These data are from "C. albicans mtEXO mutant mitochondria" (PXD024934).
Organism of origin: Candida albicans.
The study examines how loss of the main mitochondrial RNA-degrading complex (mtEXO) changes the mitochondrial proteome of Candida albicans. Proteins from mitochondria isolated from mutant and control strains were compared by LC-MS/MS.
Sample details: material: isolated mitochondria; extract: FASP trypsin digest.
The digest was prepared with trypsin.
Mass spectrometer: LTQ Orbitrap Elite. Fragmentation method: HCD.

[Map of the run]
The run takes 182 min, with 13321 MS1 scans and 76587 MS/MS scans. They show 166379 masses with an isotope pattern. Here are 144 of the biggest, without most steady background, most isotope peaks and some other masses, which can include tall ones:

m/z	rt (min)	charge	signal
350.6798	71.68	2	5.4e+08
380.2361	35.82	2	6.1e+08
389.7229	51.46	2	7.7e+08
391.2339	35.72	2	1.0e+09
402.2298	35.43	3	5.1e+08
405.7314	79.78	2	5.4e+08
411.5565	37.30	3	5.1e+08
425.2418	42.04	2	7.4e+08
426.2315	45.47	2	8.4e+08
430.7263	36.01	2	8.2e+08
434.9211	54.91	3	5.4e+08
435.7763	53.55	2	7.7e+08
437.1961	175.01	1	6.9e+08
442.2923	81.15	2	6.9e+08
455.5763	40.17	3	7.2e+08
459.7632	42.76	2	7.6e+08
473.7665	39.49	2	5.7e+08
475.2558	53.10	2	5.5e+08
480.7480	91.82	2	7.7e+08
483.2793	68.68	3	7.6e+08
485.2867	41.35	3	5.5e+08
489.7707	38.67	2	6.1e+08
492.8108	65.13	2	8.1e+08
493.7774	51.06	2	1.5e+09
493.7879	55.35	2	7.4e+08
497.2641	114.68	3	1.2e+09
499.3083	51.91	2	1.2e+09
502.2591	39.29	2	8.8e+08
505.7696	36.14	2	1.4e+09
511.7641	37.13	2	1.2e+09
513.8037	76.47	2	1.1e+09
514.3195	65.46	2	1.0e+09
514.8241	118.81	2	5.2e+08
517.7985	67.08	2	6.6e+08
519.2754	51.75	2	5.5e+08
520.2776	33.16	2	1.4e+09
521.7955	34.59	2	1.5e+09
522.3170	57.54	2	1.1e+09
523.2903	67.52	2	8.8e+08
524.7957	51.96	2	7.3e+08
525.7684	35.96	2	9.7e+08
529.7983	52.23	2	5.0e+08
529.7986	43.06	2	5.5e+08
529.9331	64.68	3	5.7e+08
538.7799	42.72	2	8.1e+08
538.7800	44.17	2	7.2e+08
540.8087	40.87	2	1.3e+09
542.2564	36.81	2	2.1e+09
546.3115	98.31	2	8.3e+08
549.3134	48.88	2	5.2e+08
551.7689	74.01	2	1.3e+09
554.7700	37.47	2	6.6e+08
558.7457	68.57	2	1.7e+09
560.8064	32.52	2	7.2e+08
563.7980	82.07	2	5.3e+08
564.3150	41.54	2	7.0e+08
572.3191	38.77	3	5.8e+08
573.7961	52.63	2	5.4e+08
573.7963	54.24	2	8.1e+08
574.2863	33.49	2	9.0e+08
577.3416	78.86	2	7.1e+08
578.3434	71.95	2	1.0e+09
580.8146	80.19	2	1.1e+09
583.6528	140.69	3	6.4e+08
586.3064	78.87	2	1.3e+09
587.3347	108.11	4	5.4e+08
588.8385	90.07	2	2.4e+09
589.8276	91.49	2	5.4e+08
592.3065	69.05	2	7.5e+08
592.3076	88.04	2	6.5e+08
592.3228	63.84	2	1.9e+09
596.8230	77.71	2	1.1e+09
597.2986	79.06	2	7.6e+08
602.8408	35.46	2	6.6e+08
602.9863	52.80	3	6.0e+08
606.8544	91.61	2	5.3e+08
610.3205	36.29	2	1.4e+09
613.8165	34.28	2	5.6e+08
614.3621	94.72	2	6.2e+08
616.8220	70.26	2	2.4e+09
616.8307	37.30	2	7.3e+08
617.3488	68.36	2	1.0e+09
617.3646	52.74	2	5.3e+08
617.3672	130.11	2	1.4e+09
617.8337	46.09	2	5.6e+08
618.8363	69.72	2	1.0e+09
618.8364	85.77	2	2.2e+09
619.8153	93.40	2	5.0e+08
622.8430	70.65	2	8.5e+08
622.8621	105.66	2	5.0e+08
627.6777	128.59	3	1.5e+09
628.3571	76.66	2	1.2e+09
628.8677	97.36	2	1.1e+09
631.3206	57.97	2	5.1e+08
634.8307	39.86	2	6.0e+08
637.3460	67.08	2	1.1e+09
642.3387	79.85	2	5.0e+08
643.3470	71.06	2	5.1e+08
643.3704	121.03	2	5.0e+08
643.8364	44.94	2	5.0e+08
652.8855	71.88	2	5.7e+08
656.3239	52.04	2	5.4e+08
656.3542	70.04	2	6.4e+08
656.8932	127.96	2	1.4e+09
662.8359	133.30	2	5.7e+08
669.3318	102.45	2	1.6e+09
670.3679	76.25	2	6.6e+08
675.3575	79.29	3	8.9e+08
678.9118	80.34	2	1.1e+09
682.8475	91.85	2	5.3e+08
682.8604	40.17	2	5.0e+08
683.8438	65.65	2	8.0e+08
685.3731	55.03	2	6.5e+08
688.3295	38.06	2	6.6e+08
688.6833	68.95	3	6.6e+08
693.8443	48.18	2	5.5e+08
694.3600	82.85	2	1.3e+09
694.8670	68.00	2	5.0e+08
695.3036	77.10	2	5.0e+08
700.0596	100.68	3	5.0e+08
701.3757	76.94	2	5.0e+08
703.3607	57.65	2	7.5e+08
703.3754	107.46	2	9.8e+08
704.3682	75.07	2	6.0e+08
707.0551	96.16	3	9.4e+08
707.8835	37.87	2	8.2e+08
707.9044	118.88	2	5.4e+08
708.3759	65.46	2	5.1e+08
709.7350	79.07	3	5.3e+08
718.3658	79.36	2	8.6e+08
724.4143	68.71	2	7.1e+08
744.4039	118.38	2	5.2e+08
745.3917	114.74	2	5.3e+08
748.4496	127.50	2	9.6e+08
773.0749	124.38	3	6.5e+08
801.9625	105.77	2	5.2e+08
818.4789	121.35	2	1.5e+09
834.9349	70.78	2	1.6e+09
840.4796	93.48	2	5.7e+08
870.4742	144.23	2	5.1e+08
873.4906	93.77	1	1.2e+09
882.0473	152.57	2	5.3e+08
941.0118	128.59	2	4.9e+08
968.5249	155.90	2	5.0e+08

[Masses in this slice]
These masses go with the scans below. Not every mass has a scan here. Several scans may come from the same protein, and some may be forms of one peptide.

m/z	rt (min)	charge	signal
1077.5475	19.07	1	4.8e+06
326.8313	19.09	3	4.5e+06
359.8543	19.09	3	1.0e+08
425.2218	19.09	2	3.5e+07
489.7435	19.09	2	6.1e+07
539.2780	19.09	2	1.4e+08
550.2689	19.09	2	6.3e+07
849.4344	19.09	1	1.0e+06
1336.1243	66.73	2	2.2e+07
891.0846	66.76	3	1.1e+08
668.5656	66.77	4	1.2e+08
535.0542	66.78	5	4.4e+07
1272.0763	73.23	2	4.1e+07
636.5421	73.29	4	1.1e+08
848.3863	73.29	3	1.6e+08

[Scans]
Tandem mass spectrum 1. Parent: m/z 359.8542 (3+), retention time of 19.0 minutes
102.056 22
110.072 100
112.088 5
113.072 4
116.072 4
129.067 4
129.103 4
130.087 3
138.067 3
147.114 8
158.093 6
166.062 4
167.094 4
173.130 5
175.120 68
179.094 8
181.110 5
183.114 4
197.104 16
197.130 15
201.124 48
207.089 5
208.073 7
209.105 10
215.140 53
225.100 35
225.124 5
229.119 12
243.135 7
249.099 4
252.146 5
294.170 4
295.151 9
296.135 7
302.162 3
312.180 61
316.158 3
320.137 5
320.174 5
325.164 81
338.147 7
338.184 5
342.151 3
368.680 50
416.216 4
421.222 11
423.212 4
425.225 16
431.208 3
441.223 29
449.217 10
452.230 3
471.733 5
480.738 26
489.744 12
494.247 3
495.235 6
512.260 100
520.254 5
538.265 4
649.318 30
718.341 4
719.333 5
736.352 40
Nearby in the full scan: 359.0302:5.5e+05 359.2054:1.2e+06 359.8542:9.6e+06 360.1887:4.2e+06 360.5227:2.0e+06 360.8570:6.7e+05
Likeliest peptide: VELSHAEHR
Probability: 99%
Alternatives: none close
Fragment matches:
* 102.056 = immonium E
* 110.072 = immonium H
* 112.088 = immonium R-NH3
* 158.093 = y1-NH3
* 175.120 = y1
* 181.110 = int HA-CO
* 197.104 = int SH-CO
* 201.124 = a2
* 207.089 = int SH-H2O
* 209.105 = int HA
* 215.140 = int EL-CO
* 225.100 = int SH
* 225.124 = int EL-H2O
* 229.119 = b2
* 243.135 = int EL
* 294.170 = y2-H2O
* 295.151 = y2-NH3
* 296.135 = int SHA
* 312.180 = y2
* 316.158 = y5-H2O++
* 320.137 = int HAE-H2O
* 320.174 = int LSH-H2O
* 325.164 = y5++
* 338.147 = int HAE
* 338.184 = int LSH
* 368.680 = y6++
* 416.216 = y7-H2O++
* 423.212 = y3-H2O
* 425.225 = y7++
* 441.223 = y3
* 480.738 = y8-H2O++
* 489.744 = y8++
* 494.247 = y4-H2O
* 495.235 = y4-NH3
* 512.260 = y4
* 649.318 = y5
* 718.341 = y6-H2O
* 736.352 = y6

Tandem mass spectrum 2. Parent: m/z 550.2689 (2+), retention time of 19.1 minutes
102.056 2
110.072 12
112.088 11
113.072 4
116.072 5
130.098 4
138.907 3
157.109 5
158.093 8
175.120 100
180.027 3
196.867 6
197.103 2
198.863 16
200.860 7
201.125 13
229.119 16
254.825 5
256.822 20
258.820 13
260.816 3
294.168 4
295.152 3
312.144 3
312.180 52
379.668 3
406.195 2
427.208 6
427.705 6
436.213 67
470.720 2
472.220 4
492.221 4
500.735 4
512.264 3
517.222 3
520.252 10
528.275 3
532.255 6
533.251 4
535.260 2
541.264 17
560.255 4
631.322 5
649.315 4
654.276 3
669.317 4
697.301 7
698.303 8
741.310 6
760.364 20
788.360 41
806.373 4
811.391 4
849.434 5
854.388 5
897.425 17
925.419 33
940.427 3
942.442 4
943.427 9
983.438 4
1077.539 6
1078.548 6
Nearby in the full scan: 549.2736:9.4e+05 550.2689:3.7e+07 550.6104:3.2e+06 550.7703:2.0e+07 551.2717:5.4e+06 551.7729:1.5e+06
Likeliest peptide: no peptide assigned

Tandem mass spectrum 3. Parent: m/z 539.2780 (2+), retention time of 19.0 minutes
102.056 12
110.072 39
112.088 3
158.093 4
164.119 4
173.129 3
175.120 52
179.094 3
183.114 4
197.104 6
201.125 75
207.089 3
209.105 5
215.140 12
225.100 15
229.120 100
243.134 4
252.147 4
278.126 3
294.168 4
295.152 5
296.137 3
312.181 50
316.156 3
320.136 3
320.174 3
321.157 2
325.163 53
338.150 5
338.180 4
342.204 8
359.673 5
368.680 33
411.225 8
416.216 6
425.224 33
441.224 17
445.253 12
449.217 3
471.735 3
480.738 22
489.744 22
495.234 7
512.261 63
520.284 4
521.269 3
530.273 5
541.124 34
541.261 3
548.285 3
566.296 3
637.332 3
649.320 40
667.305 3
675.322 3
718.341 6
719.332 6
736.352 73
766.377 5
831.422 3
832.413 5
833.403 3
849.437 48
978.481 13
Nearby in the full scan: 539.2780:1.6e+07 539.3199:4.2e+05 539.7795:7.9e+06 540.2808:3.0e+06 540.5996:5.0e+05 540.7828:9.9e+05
The same neutral mass as scan 1, at another charge and at about the same time. The peaks in common include that scan's y3, y4, y5, y5++, y6, y6++, y7++ and y8++.
Likeliest peptide: VELSHAEHR
Probability: 99%
Alternatives: none close
Fragment matches:
* 102.056 = immonium E
* 110.072 = immonium H
* 112.088 = immonium R-NH3
* 158.093 = y1-NH3
* 175.120 = y1
* 197.104 = int SH-CO
* 201.125 = a2
* 207.089 = int SH-H2O
* 209.105 = int HA
* 215.140 = int EL-CO
* 225.100 = int SH
* 229.120 = b2
* 243.134 = int EL
* 278.126 = int SHA-H2O
* 294.168 = y2-H2O
* 295.152 = y2-NH3
* 296.137 = int SHA
* 312.181 = y2
* 316.156 = y5-H2O++
* 320.136 = int HAE-H2O
* 325.163 = y5++
* 338.150 = int HAE
* 342.204 = b3
* 359.673 = y6-H2O++
* 368.680 = y6++
* 411.225 = b4-H2O
* 416.216 = y7-H2O++
* 425.224 = y7++
* 441.224 = y3
* 480.738 = y8-H2O++
* 489.744 = y8++
* 495.234 = y4-NH3
* 512.261 = y4
* 530.273 = precursor-H2O++
* 548.285 = b5-H2O
* 566.296 = b5
* 637.332 = b6
* 649.320 = y5
* 718.341 = y6-H2O
* 719.332 = y6-NH3
* 736.352 = y6
* 766.377 = b7
* 831.422 = y7-H2O
* 832.413 = y7-NH3
* 849.437 = y7
* 978.481 = y8

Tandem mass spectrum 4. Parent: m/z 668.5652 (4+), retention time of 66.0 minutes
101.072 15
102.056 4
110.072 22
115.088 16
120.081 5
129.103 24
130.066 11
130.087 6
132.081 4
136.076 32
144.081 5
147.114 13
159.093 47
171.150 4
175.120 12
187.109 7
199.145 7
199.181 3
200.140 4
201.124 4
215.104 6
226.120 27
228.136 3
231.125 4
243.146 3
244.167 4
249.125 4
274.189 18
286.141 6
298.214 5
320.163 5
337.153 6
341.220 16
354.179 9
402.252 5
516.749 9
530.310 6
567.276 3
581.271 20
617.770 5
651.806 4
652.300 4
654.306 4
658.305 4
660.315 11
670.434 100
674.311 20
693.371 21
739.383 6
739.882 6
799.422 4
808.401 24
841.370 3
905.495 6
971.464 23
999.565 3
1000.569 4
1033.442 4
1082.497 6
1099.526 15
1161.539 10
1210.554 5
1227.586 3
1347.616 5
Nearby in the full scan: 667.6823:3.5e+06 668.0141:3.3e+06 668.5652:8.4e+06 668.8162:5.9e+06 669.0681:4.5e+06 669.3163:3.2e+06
Likeliest peptide: KHQAHLSDDEWPQQYDYQNIR
Probability: 99%
Alternatives: none close
Fragment matches:
* 101.072 = immonium Q
* 102.056 = immonium E
* 110.072 = immonium H
* 132.081 = b3+++
* 136.076 = immonium Y
* 159.093 = immonium W
* 175.120 = y1
* 200.140 = int NI-CO
* 201.124 = int LS
* 226.120 = int PQ
* 228.136 = int NI
* 354.179 = int PQQ
* 402.252 = y3
* 516.749 = b9++
* 530.310 = y4
* 581.271 = b10++
* 654.306 = y10-NH3++
* 674.311 = b11++
* 693.371 = y5
* 808.401 = y6
* 971.464 = y7
* 1082.497 = y8-NH3
* 1099.526 = y8
* 1161.539 = b10
* 1210.554 = y9-NH3
* 1227.586 = y9
* 1347.616 = b11

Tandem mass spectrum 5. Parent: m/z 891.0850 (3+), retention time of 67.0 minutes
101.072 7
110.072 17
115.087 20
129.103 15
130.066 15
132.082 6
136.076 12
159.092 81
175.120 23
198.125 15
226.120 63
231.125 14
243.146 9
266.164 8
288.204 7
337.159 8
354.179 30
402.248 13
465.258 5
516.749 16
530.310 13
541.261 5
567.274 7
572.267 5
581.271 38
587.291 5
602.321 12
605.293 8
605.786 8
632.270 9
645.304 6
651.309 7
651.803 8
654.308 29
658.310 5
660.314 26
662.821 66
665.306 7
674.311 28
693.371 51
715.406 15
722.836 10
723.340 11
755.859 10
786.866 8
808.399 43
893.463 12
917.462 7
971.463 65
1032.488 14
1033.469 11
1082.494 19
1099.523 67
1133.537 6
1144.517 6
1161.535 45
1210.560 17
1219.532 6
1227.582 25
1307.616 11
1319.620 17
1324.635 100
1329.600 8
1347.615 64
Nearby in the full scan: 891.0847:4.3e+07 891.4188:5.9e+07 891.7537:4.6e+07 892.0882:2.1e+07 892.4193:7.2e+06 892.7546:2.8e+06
Same neutral mass as scan 4, at another charge. The peaks in common include that scan's y1, y3, y4, y5, y6, y7, y8 and y9.
Likeliest peptide: KHQAHLSDDEWPQQYDYQNIR
Probability: 99%
Alternatives: none close
Fragment matches:
* 101.072 = immonium Q
* 110.072 = immonium H
* 136.076 = immonium Y
* 159.092 = immonium W
* 175.120 = y1
* 198.125 = int PQ-CO
* 226.120 = int PQ
* 266.164 = b2
* 288.204 = y2
* 354.179 = int PQQ
* 402.248 = y3
* 465.258 = b4
* 516.749 = b9++
* 530.310 = y4
* 541.261 = y8-H2O++
* 572.267 = b10-H2O++
* 581.271 = b10++
* 602.321 = b5
* 605.293 = y9-H2O++
* 605.786 = y9-NH3++
* 632.270 = int PQQYD
* 654.308 = y10-NH3++
* 662.821 = y10++
* 665.306 = b11-H2O++
* 674.311 = b11++
* 693.371 = y5
* 715.406 = b6
* 722.836 = b12++
* 723.340 = b12++ 13C
* 755.859 = y11++
* 786.866 = b13++
* 808.399 = y6
* 917.462 = b8
* 971.463 = y7
* 1032.488 = b9
* 1082.494 = y8-NH3
* 1099.523 = y8
* 1133.537 = a10
* 1144.517 = b10-NH3
* 1161.535 = b10
* 1210.560 = y9-NH3
* 1227.582 = y9
* 1307.616 = y10-NH3
* 1319.620 = a11
* 1324.635 = y10
* 1329.600 = b11-H2O
* 1347.615 = b11

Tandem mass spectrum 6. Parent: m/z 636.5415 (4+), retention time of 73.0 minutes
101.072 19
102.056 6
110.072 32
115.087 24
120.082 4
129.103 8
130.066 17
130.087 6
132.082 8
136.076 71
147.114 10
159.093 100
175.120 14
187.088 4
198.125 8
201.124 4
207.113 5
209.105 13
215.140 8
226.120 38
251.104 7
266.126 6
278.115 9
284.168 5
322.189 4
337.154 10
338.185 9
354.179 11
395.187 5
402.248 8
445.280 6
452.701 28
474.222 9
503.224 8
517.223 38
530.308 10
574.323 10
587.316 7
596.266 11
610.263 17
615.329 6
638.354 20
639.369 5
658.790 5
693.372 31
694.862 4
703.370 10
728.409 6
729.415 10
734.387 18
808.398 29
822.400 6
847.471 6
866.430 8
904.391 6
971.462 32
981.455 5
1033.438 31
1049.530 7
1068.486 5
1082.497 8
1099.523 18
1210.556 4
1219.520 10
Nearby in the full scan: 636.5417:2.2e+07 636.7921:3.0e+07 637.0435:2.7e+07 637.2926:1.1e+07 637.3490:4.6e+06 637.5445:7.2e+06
Compared with scan 4, this peptide measures about 128.09 Da lighter. Recurring here: that scan's y1, y3, y4, y5, y6, y7 and y8. Moved by the same mass, divided by the ion's charge: scan 4's b9++ to 452.701 (b8++ here), b10 to 1033.438 (b9 here), b10++ to 517.223 (b9++ here), b11 to 1219.520 (b10 here), b11++ to 610.263 (b10++ here).
Likeliest peptide: HQAHLSDDEWPQQYDYQNIR
Probability: 99%
Alternatives: none close
Fragment matches:
* 101.072 = immonium Q
* 102.056 = immonium E
* 110.072 = immonium H
* 136.076 = immonium Y
* 159.093 = immonium W
* 175.120 = y1
* 198.125 = int PQ-CO
* 201.124 = int LS
* 209.105 = int AH
* 226.120 = int PQ
* 266.126 = b2
* 322.189 = int AHL
* 338.185 = int HLS
* 354.179 = int PQQ
* 395.187 = b7++
* 402.248 = y3
* 452.701 = b8++
* 474.222 = b4
* 517.223 = b9++
* 530.308 = y4
* 610.263 = b10++
* 658.790 = b11++
* 693.372 = y5
* 808.398 = y6
* 904.391 = b8
* 971.462 = y7
* 1033.438 = b9
* 1082.497 = y8-NH3
* 1099.523 = y8
* 1210.556 = y9-NH3
* 1219.520 = b10

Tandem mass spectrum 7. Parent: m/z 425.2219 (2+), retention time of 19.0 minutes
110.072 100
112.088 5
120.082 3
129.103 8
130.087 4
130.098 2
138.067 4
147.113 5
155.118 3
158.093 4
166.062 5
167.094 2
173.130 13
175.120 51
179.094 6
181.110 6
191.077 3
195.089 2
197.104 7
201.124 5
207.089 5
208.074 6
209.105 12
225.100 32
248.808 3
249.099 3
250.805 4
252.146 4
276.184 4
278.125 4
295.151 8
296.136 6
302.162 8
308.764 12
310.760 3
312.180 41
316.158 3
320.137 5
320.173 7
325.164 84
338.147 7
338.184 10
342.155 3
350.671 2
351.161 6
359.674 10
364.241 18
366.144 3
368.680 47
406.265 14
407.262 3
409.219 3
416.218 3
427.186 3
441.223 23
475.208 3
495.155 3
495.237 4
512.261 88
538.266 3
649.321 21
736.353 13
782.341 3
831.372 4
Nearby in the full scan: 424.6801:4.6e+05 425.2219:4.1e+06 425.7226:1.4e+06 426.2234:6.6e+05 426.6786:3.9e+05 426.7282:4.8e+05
Against scan 1, this peptide measures about 228.11 Da lighter. The two peak together, so the shorter may have broken off the longer in the ion source. Shared peaks include scan 1's y1, y2, y3, y4, y5, y5++, y6 and y6++.
Likeliest peptide: LSHAEHR
Probability: 99%
Alternatives: none close
Fragment matches:
* 110.072 = immonium H
* 112.088 = immonium R-NH3
* 158.093 = y1-NH3
* 173.130 = a2
* 175.120 = y1
* 181.110 = int HA-CO
* 197.104 = int SH-CO
* 201.124 = b2
* 207.089 = int SH-H2O
* 209.105 = int HA
* 225.100 = int SH
* 278.125 = int SHA-H2O
* 295.151 = y2-NH3
* 296.136 = int SHA
* 312.180 = y2
* 316.158 = y5-H2O++
* 320.137 = int HAE-H2O
* 320.173 = b3-H2O
* 325.164 = y5++
* 338.147 = int HAE
* 338.184 = b3
* 359.674 = y6-H2O++
* 368.680 = y6++
* 409.219 = b4
* 416.218 = precursor-H2O++
* 441.223 = y3
* 475.208 = int HAEH
* 495.237 = y4-NH3
* 512.261 = y4
* 538.266 = b5
* 649.321 = y5
* 736.353 = y6

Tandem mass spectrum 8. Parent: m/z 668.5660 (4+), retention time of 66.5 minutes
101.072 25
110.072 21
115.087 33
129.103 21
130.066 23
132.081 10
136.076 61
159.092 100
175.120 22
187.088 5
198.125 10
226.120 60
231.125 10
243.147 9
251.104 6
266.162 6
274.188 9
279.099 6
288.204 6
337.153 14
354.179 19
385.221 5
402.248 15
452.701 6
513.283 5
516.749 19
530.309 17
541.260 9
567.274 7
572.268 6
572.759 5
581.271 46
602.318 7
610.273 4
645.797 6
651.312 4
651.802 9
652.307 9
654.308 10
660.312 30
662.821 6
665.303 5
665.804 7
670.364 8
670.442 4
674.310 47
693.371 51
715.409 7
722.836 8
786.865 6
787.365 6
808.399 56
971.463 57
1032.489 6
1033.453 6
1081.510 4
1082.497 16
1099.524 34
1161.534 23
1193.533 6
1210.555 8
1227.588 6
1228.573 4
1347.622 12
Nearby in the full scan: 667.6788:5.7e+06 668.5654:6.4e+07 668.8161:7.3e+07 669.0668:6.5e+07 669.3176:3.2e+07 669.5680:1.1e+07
Same neutral mass as scan 5, at another charge. Shared peaks include that scan's y3, y4, y5, y6, y7, y8, y9 and y10++.
Likeliest peptide: KHQAHLSDDEWPQQYDYQNIR
Probability: 99%
Alternatives: none close
Fragment matches:
* 101.072 = immonium Q
* 110.072 = immonium H
* 136.076 = immonium Y
* 159.092 = immonium W
* 175.120 = y1
* 198.125 = int PQ-CO
* 226.120 = int PQ
* 251.104 = int YD-CO
* 266.162 = b2
* 279.099 = int YD
* 288.204 = y2
* 354.179 = int PQQ
* 385.221 = y3-NH3
* 402.248 = y3
* 513.283 = y4-NH3
* 516.749 = b9++
* 530.309 = y4
* 541.260 = y8-H2O++
* 572.268 = b10-H2O++
* 572.759 = b10-NH3++
* 581.271 = b10++
* 602.318 = b5
* 654.308 = y10-NH3++
* 662.821 = y10++
* 665.303 = b11-H2O++
* 665.804 = b11-NH3++
* 674.310 = b11++
* 693.371 = y5
* 715.409 = b6
* 722.836 = b12++
* 786.865 = b13++
* 787.365 = b13++ 13C
* 808.399 = y6
* 971.463 = y7
* 1032.489 = b9
* 1081.510 = y8-H2O
* 1082.497 = y8-NH3
* 1099.524 = y8
* 1161.534 = b10
* 1210.555 = y9-NH3
* 1227.588 = y9
* 1347.622 = b11

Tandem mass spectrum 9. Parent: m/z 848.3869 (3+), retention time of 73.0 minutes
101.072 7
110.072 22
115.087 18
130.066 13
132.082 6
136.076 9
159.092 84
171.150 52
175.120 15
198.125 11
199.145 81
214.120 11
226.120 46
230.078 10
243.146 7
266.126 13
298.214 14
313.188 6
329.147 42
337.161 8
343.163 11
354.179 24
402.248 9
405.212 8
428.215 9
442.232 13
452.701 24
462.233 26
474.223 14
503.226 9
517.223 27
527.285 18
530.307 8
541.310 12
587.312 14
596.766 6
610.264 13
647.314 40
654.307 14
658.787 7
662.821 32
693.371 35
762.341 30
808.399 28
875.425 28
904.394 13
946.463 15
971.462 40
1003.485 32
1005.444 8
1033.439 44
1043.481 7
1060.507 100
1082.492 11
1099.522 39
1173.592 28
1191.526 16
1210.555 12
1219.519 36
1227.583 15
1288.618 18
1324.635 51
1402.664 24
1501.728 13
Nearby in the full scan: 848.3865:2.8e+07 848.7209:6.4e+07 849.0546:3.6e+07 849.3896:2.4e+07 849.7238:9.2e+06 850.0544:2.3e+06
The same neutral mass as scan 6, at another charge and at about the same time. The peaks in common include that scan's b11++, y1, y3, y4, y5, y6, y7 and y8.
Likeliest peptide: HQAHLSDDEWPQQYDYQNIR
Probability: 99%
Alternatives: none close
Fragment matches:
* 101.072 = immonium Q
* 110.072 = immonium H
* 136.076 = immonium Y
* 159.092 = immonium W
* 175.120 = y1
* 198.125 = int PQ-CO
* 226.120 = int PQ
* 266.126 = b2
* 337.161 = b3
* 354.179 = int PQQ
* 402.248 = y3
* 452.701 = b8++
* 474.223 = b4
* 517.223 = b9++
* 530.307 = y4
* 587.312 = b5
* 610.264 = b10++
* 654.307 = y10-NH3++
* 658.787 = b11++
* 662.821 = y10++
* 693.371 = y5
* 808.399 = y6
* 904.394 = b8
* 971.462 = y7
* 1005.444 = a9
* 1033.439 = b9
* 1082.492 = y8-NH3
* 1099.522 = y8
* 1191.526 = a10
* 1210.555 = y9-NH3
* 1219.519 = b10
* 1227.583 = y9
* 1324.635 = y10

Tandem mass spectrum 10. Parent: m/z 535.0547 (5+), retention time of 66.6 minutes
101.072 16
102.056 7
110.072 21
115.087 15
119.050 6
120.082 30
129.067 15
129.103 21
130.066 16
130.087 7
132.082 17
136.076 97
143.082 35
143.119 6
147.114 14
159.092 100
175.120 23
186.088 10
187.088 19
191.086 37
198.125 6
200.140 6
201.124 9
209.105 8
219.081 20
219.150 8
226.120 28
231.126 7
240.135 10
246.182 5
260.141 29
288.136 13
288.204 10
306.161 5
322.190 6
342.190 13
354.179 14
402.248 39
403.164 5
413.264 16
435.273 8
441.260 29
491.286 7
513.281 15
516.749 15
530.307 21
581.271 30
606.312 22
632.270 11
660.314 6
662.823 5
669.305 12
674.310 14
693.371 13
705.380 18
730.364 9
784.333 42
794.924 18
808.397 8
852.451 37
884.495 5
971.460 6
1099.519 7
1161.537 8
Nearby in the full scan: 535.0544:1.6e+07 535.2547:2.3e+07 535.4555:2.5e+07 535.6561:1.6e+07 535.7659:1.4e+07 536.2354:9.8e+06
The same neutral mass as scan 8, in a different charge state and at about the same time. The peaks in common include scan 8's y2, y3, y4, y5, y6, y7, y8 and y10++.
Likeliest peptide: KHQAHLSDDEWPQQYDYQNIR
Probability: 99%
Alternatives: none close
Fragment matches:
* 101.072 = immonium Q
* 102.056 = immonium E
* 110.072 = immonium H
* 136.076 = immonium Y
* 159.092 = immonium W
* 175.120 = y1
* 288.204 = y2
* 322.190 = int AHL
* 354.179 = int PQQ
* 402.248 = y3
* 513.281 = y4-NH3
* 516.749 = b9++
* 530.307 = y4
* 581.271 = b10++
* 632.270 = int PQQYD
* 662.823 = y10++
* 674.310 = b11++
* 693.371 = y5
* 808.397 = y6
* 971.460 = y7
* 1099.519 = y8
* 1161.537 = b10
Probably mixed in: SMFVDSGSLK, 2+, precursor 535.77. Ions: y1 147.114, b2 219.081, y5 491.286, y6 606.312, y7 705.380, y8 852.451

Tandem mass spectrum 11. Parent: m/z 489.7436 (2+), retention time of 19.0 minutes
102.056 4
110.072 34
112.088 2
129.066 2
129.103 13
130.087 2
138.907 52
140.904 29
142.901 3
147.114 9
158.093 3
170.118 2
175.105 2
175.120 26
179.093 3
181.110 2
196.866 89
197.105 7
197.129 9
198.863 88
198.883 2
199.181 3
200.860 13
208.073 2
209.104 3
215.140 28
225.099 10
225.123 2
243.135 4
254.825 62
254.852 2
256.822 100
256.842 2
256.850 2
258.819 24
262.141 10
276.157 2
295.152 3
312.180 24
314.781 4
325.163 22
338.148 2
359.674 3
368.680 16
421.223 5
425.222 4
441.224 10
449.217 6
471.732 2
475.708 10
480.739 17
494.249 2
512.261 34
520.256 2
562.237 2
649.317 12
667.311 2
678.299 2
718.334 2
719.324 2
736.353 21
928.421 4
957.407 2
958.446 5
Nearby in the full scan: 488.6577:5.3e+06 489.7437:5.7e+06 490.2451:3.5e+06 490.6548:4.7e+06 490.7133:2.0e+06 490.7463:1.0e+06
Against scan 1, this peptide measures about 99.07 Da lighter. The two peak together, so the shorter may have broken off the longer in the ion source. Shared peaks include that scan's y2, y3, y4, y5, y5++, y6, y6++ and y7++.
Likeliest peptide: ELSHAEHR
Probability: 99%
Alternatives: none close
Fragment matches:
* 102.056 = a1
* 110.072 = immonium H
* 112.088 = immonium R-NH3
* 158.093 = y1-NH3
* 175.120 = y1
* 215.140 = a2
* 225.123 = b2-H2O
* 243.135 = b2
* 295.152 = y2-NH3
* 312.180 = y2
* 325.163 = y5++
* 338.148 = int HAE
* 359.674 = y6-H2O++
* 368.680 = y6++
* 425.222 = y7++
* 441.224 = y3
* 449.217 = b4-H2O
* 480.739 = precursor-H2O++
* 494.249 = y4-H2O
* 512.261 = y4
* 520.256 = b5-H2O
* 649.317 = y5
* 667.311 = b6
* 719.324 = y6-NH3
* 736.353 = y6

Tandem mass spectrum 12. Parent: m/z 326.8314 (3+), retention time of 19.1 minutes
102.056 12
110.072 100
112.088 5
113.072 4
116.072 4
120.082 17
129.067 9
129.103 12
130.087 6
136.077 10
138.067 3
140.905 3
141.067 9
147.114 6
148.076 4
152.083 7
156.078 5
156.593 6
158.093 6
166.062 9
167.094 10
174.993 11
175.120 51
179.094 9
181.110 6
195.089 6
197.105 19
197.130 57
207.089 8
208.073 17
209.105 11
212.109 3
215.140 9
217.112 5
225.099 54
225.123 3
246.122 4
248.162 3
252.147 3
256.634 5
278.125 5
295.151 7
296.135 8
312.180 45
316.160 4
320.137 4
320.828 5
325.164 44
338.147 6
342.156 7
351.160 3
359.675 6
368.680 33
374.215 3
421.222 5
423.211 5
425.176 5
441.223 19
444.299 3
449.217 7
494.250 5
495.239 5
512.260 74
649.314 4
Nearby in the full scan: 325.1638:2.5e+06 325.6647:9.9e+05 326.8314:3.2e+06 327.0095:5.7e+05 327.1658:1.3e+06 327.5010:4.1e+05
The same neutral mass as scan 11, in a different charge state and at about the same time. Shared peaks include that scan's y1, y2, y3, y4, y5, y5++ and y6++.
Likeliest peptide: ELSHAEHR
Probability: 99%
Alternatives: none close
Fragment matches:
* 102.056 = a1
* 110.072 = immonium H
* 112.088 = immonium R-NH3
* 156.593 = y2++
* 158.093 = y1-NH3
* 175.120 = y1
* 181.110 = int HA-CO
* 197.105 = int SH-CO
* 207.089 = int SH-H2O
* 209.105 = int HA
* 212.109 = y3-H2O++
* 215.140 = a2
* 217.112 = y5+++
* 225.099 = int SH
* 225.123 = b2-H2O
* 246.122 = y6+++
* 256.634 = y4++
* 278.125 = int SHA-H2O
* 295.151 = y2-NH3
* 296.135 = int SHA
* 312.180 = y2
* 316.160 = y5-H2O++
* 320.137 = int HAE-H2O
* 320.828 = precursor-H2O+++
* 325.164 = y5++
* 338.147 = int HAE
* 359.675 = y6-H2O++
* 368.680 = y6++
* 423.211 = y3-H2O
* 441.223 = y3
* 449.217 = b4-H2O
* 494.250 = y4-H2O
* 495.239 = y4-NH3
* 512.260 = y4
* 649.314 = y5

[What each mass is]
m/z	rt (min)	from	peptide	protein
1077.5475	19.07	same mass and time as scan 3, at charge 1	VELSHAEHR	COX13
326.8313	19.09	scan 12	ELSHAEHR	COX13
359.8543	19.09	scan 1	VELSHAEHR	COX13
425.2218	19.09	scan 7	LSHAEHR	COX13
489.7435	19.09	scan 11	ELSHAEHR	COX13
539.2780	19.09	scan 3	VELSHAEHR	COX13
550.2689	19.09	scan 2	not assigned	-
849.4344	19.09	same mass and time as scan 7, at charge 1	LSHAEHR	COX13
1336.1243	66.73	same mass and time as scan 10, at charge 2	KHQAHLSDDEWPQQYDYQNIR	COX13
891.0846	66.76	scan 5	KHQAHLSDDEWPQQYDYQNIR	COX13
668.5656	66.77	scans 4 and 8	KHQAHLSDDEWPQQYDYQNIR	COX13
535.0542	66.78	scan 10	KHQAHLSDDEWPQQYDYQNIR	COX13
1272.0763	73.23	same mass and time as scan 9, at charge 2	HQAHLSDDEWPQQYDYQNIR	COX13
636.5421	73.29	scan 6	HQAHLSDDEWPQQYDYQNIR	COX13
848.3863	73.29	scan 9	HQAHLSDDEWPQQYDYQNIR	COX13

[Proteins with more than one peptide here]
- Scans 1, 3, 4, 5, 6, 7, 8, 9, 10, 11 and 12: 5 peptides of Cytochrome c oxidase subunit (COX13, Q5ALV9). These scans cover residues 79-108 of its 134 residues.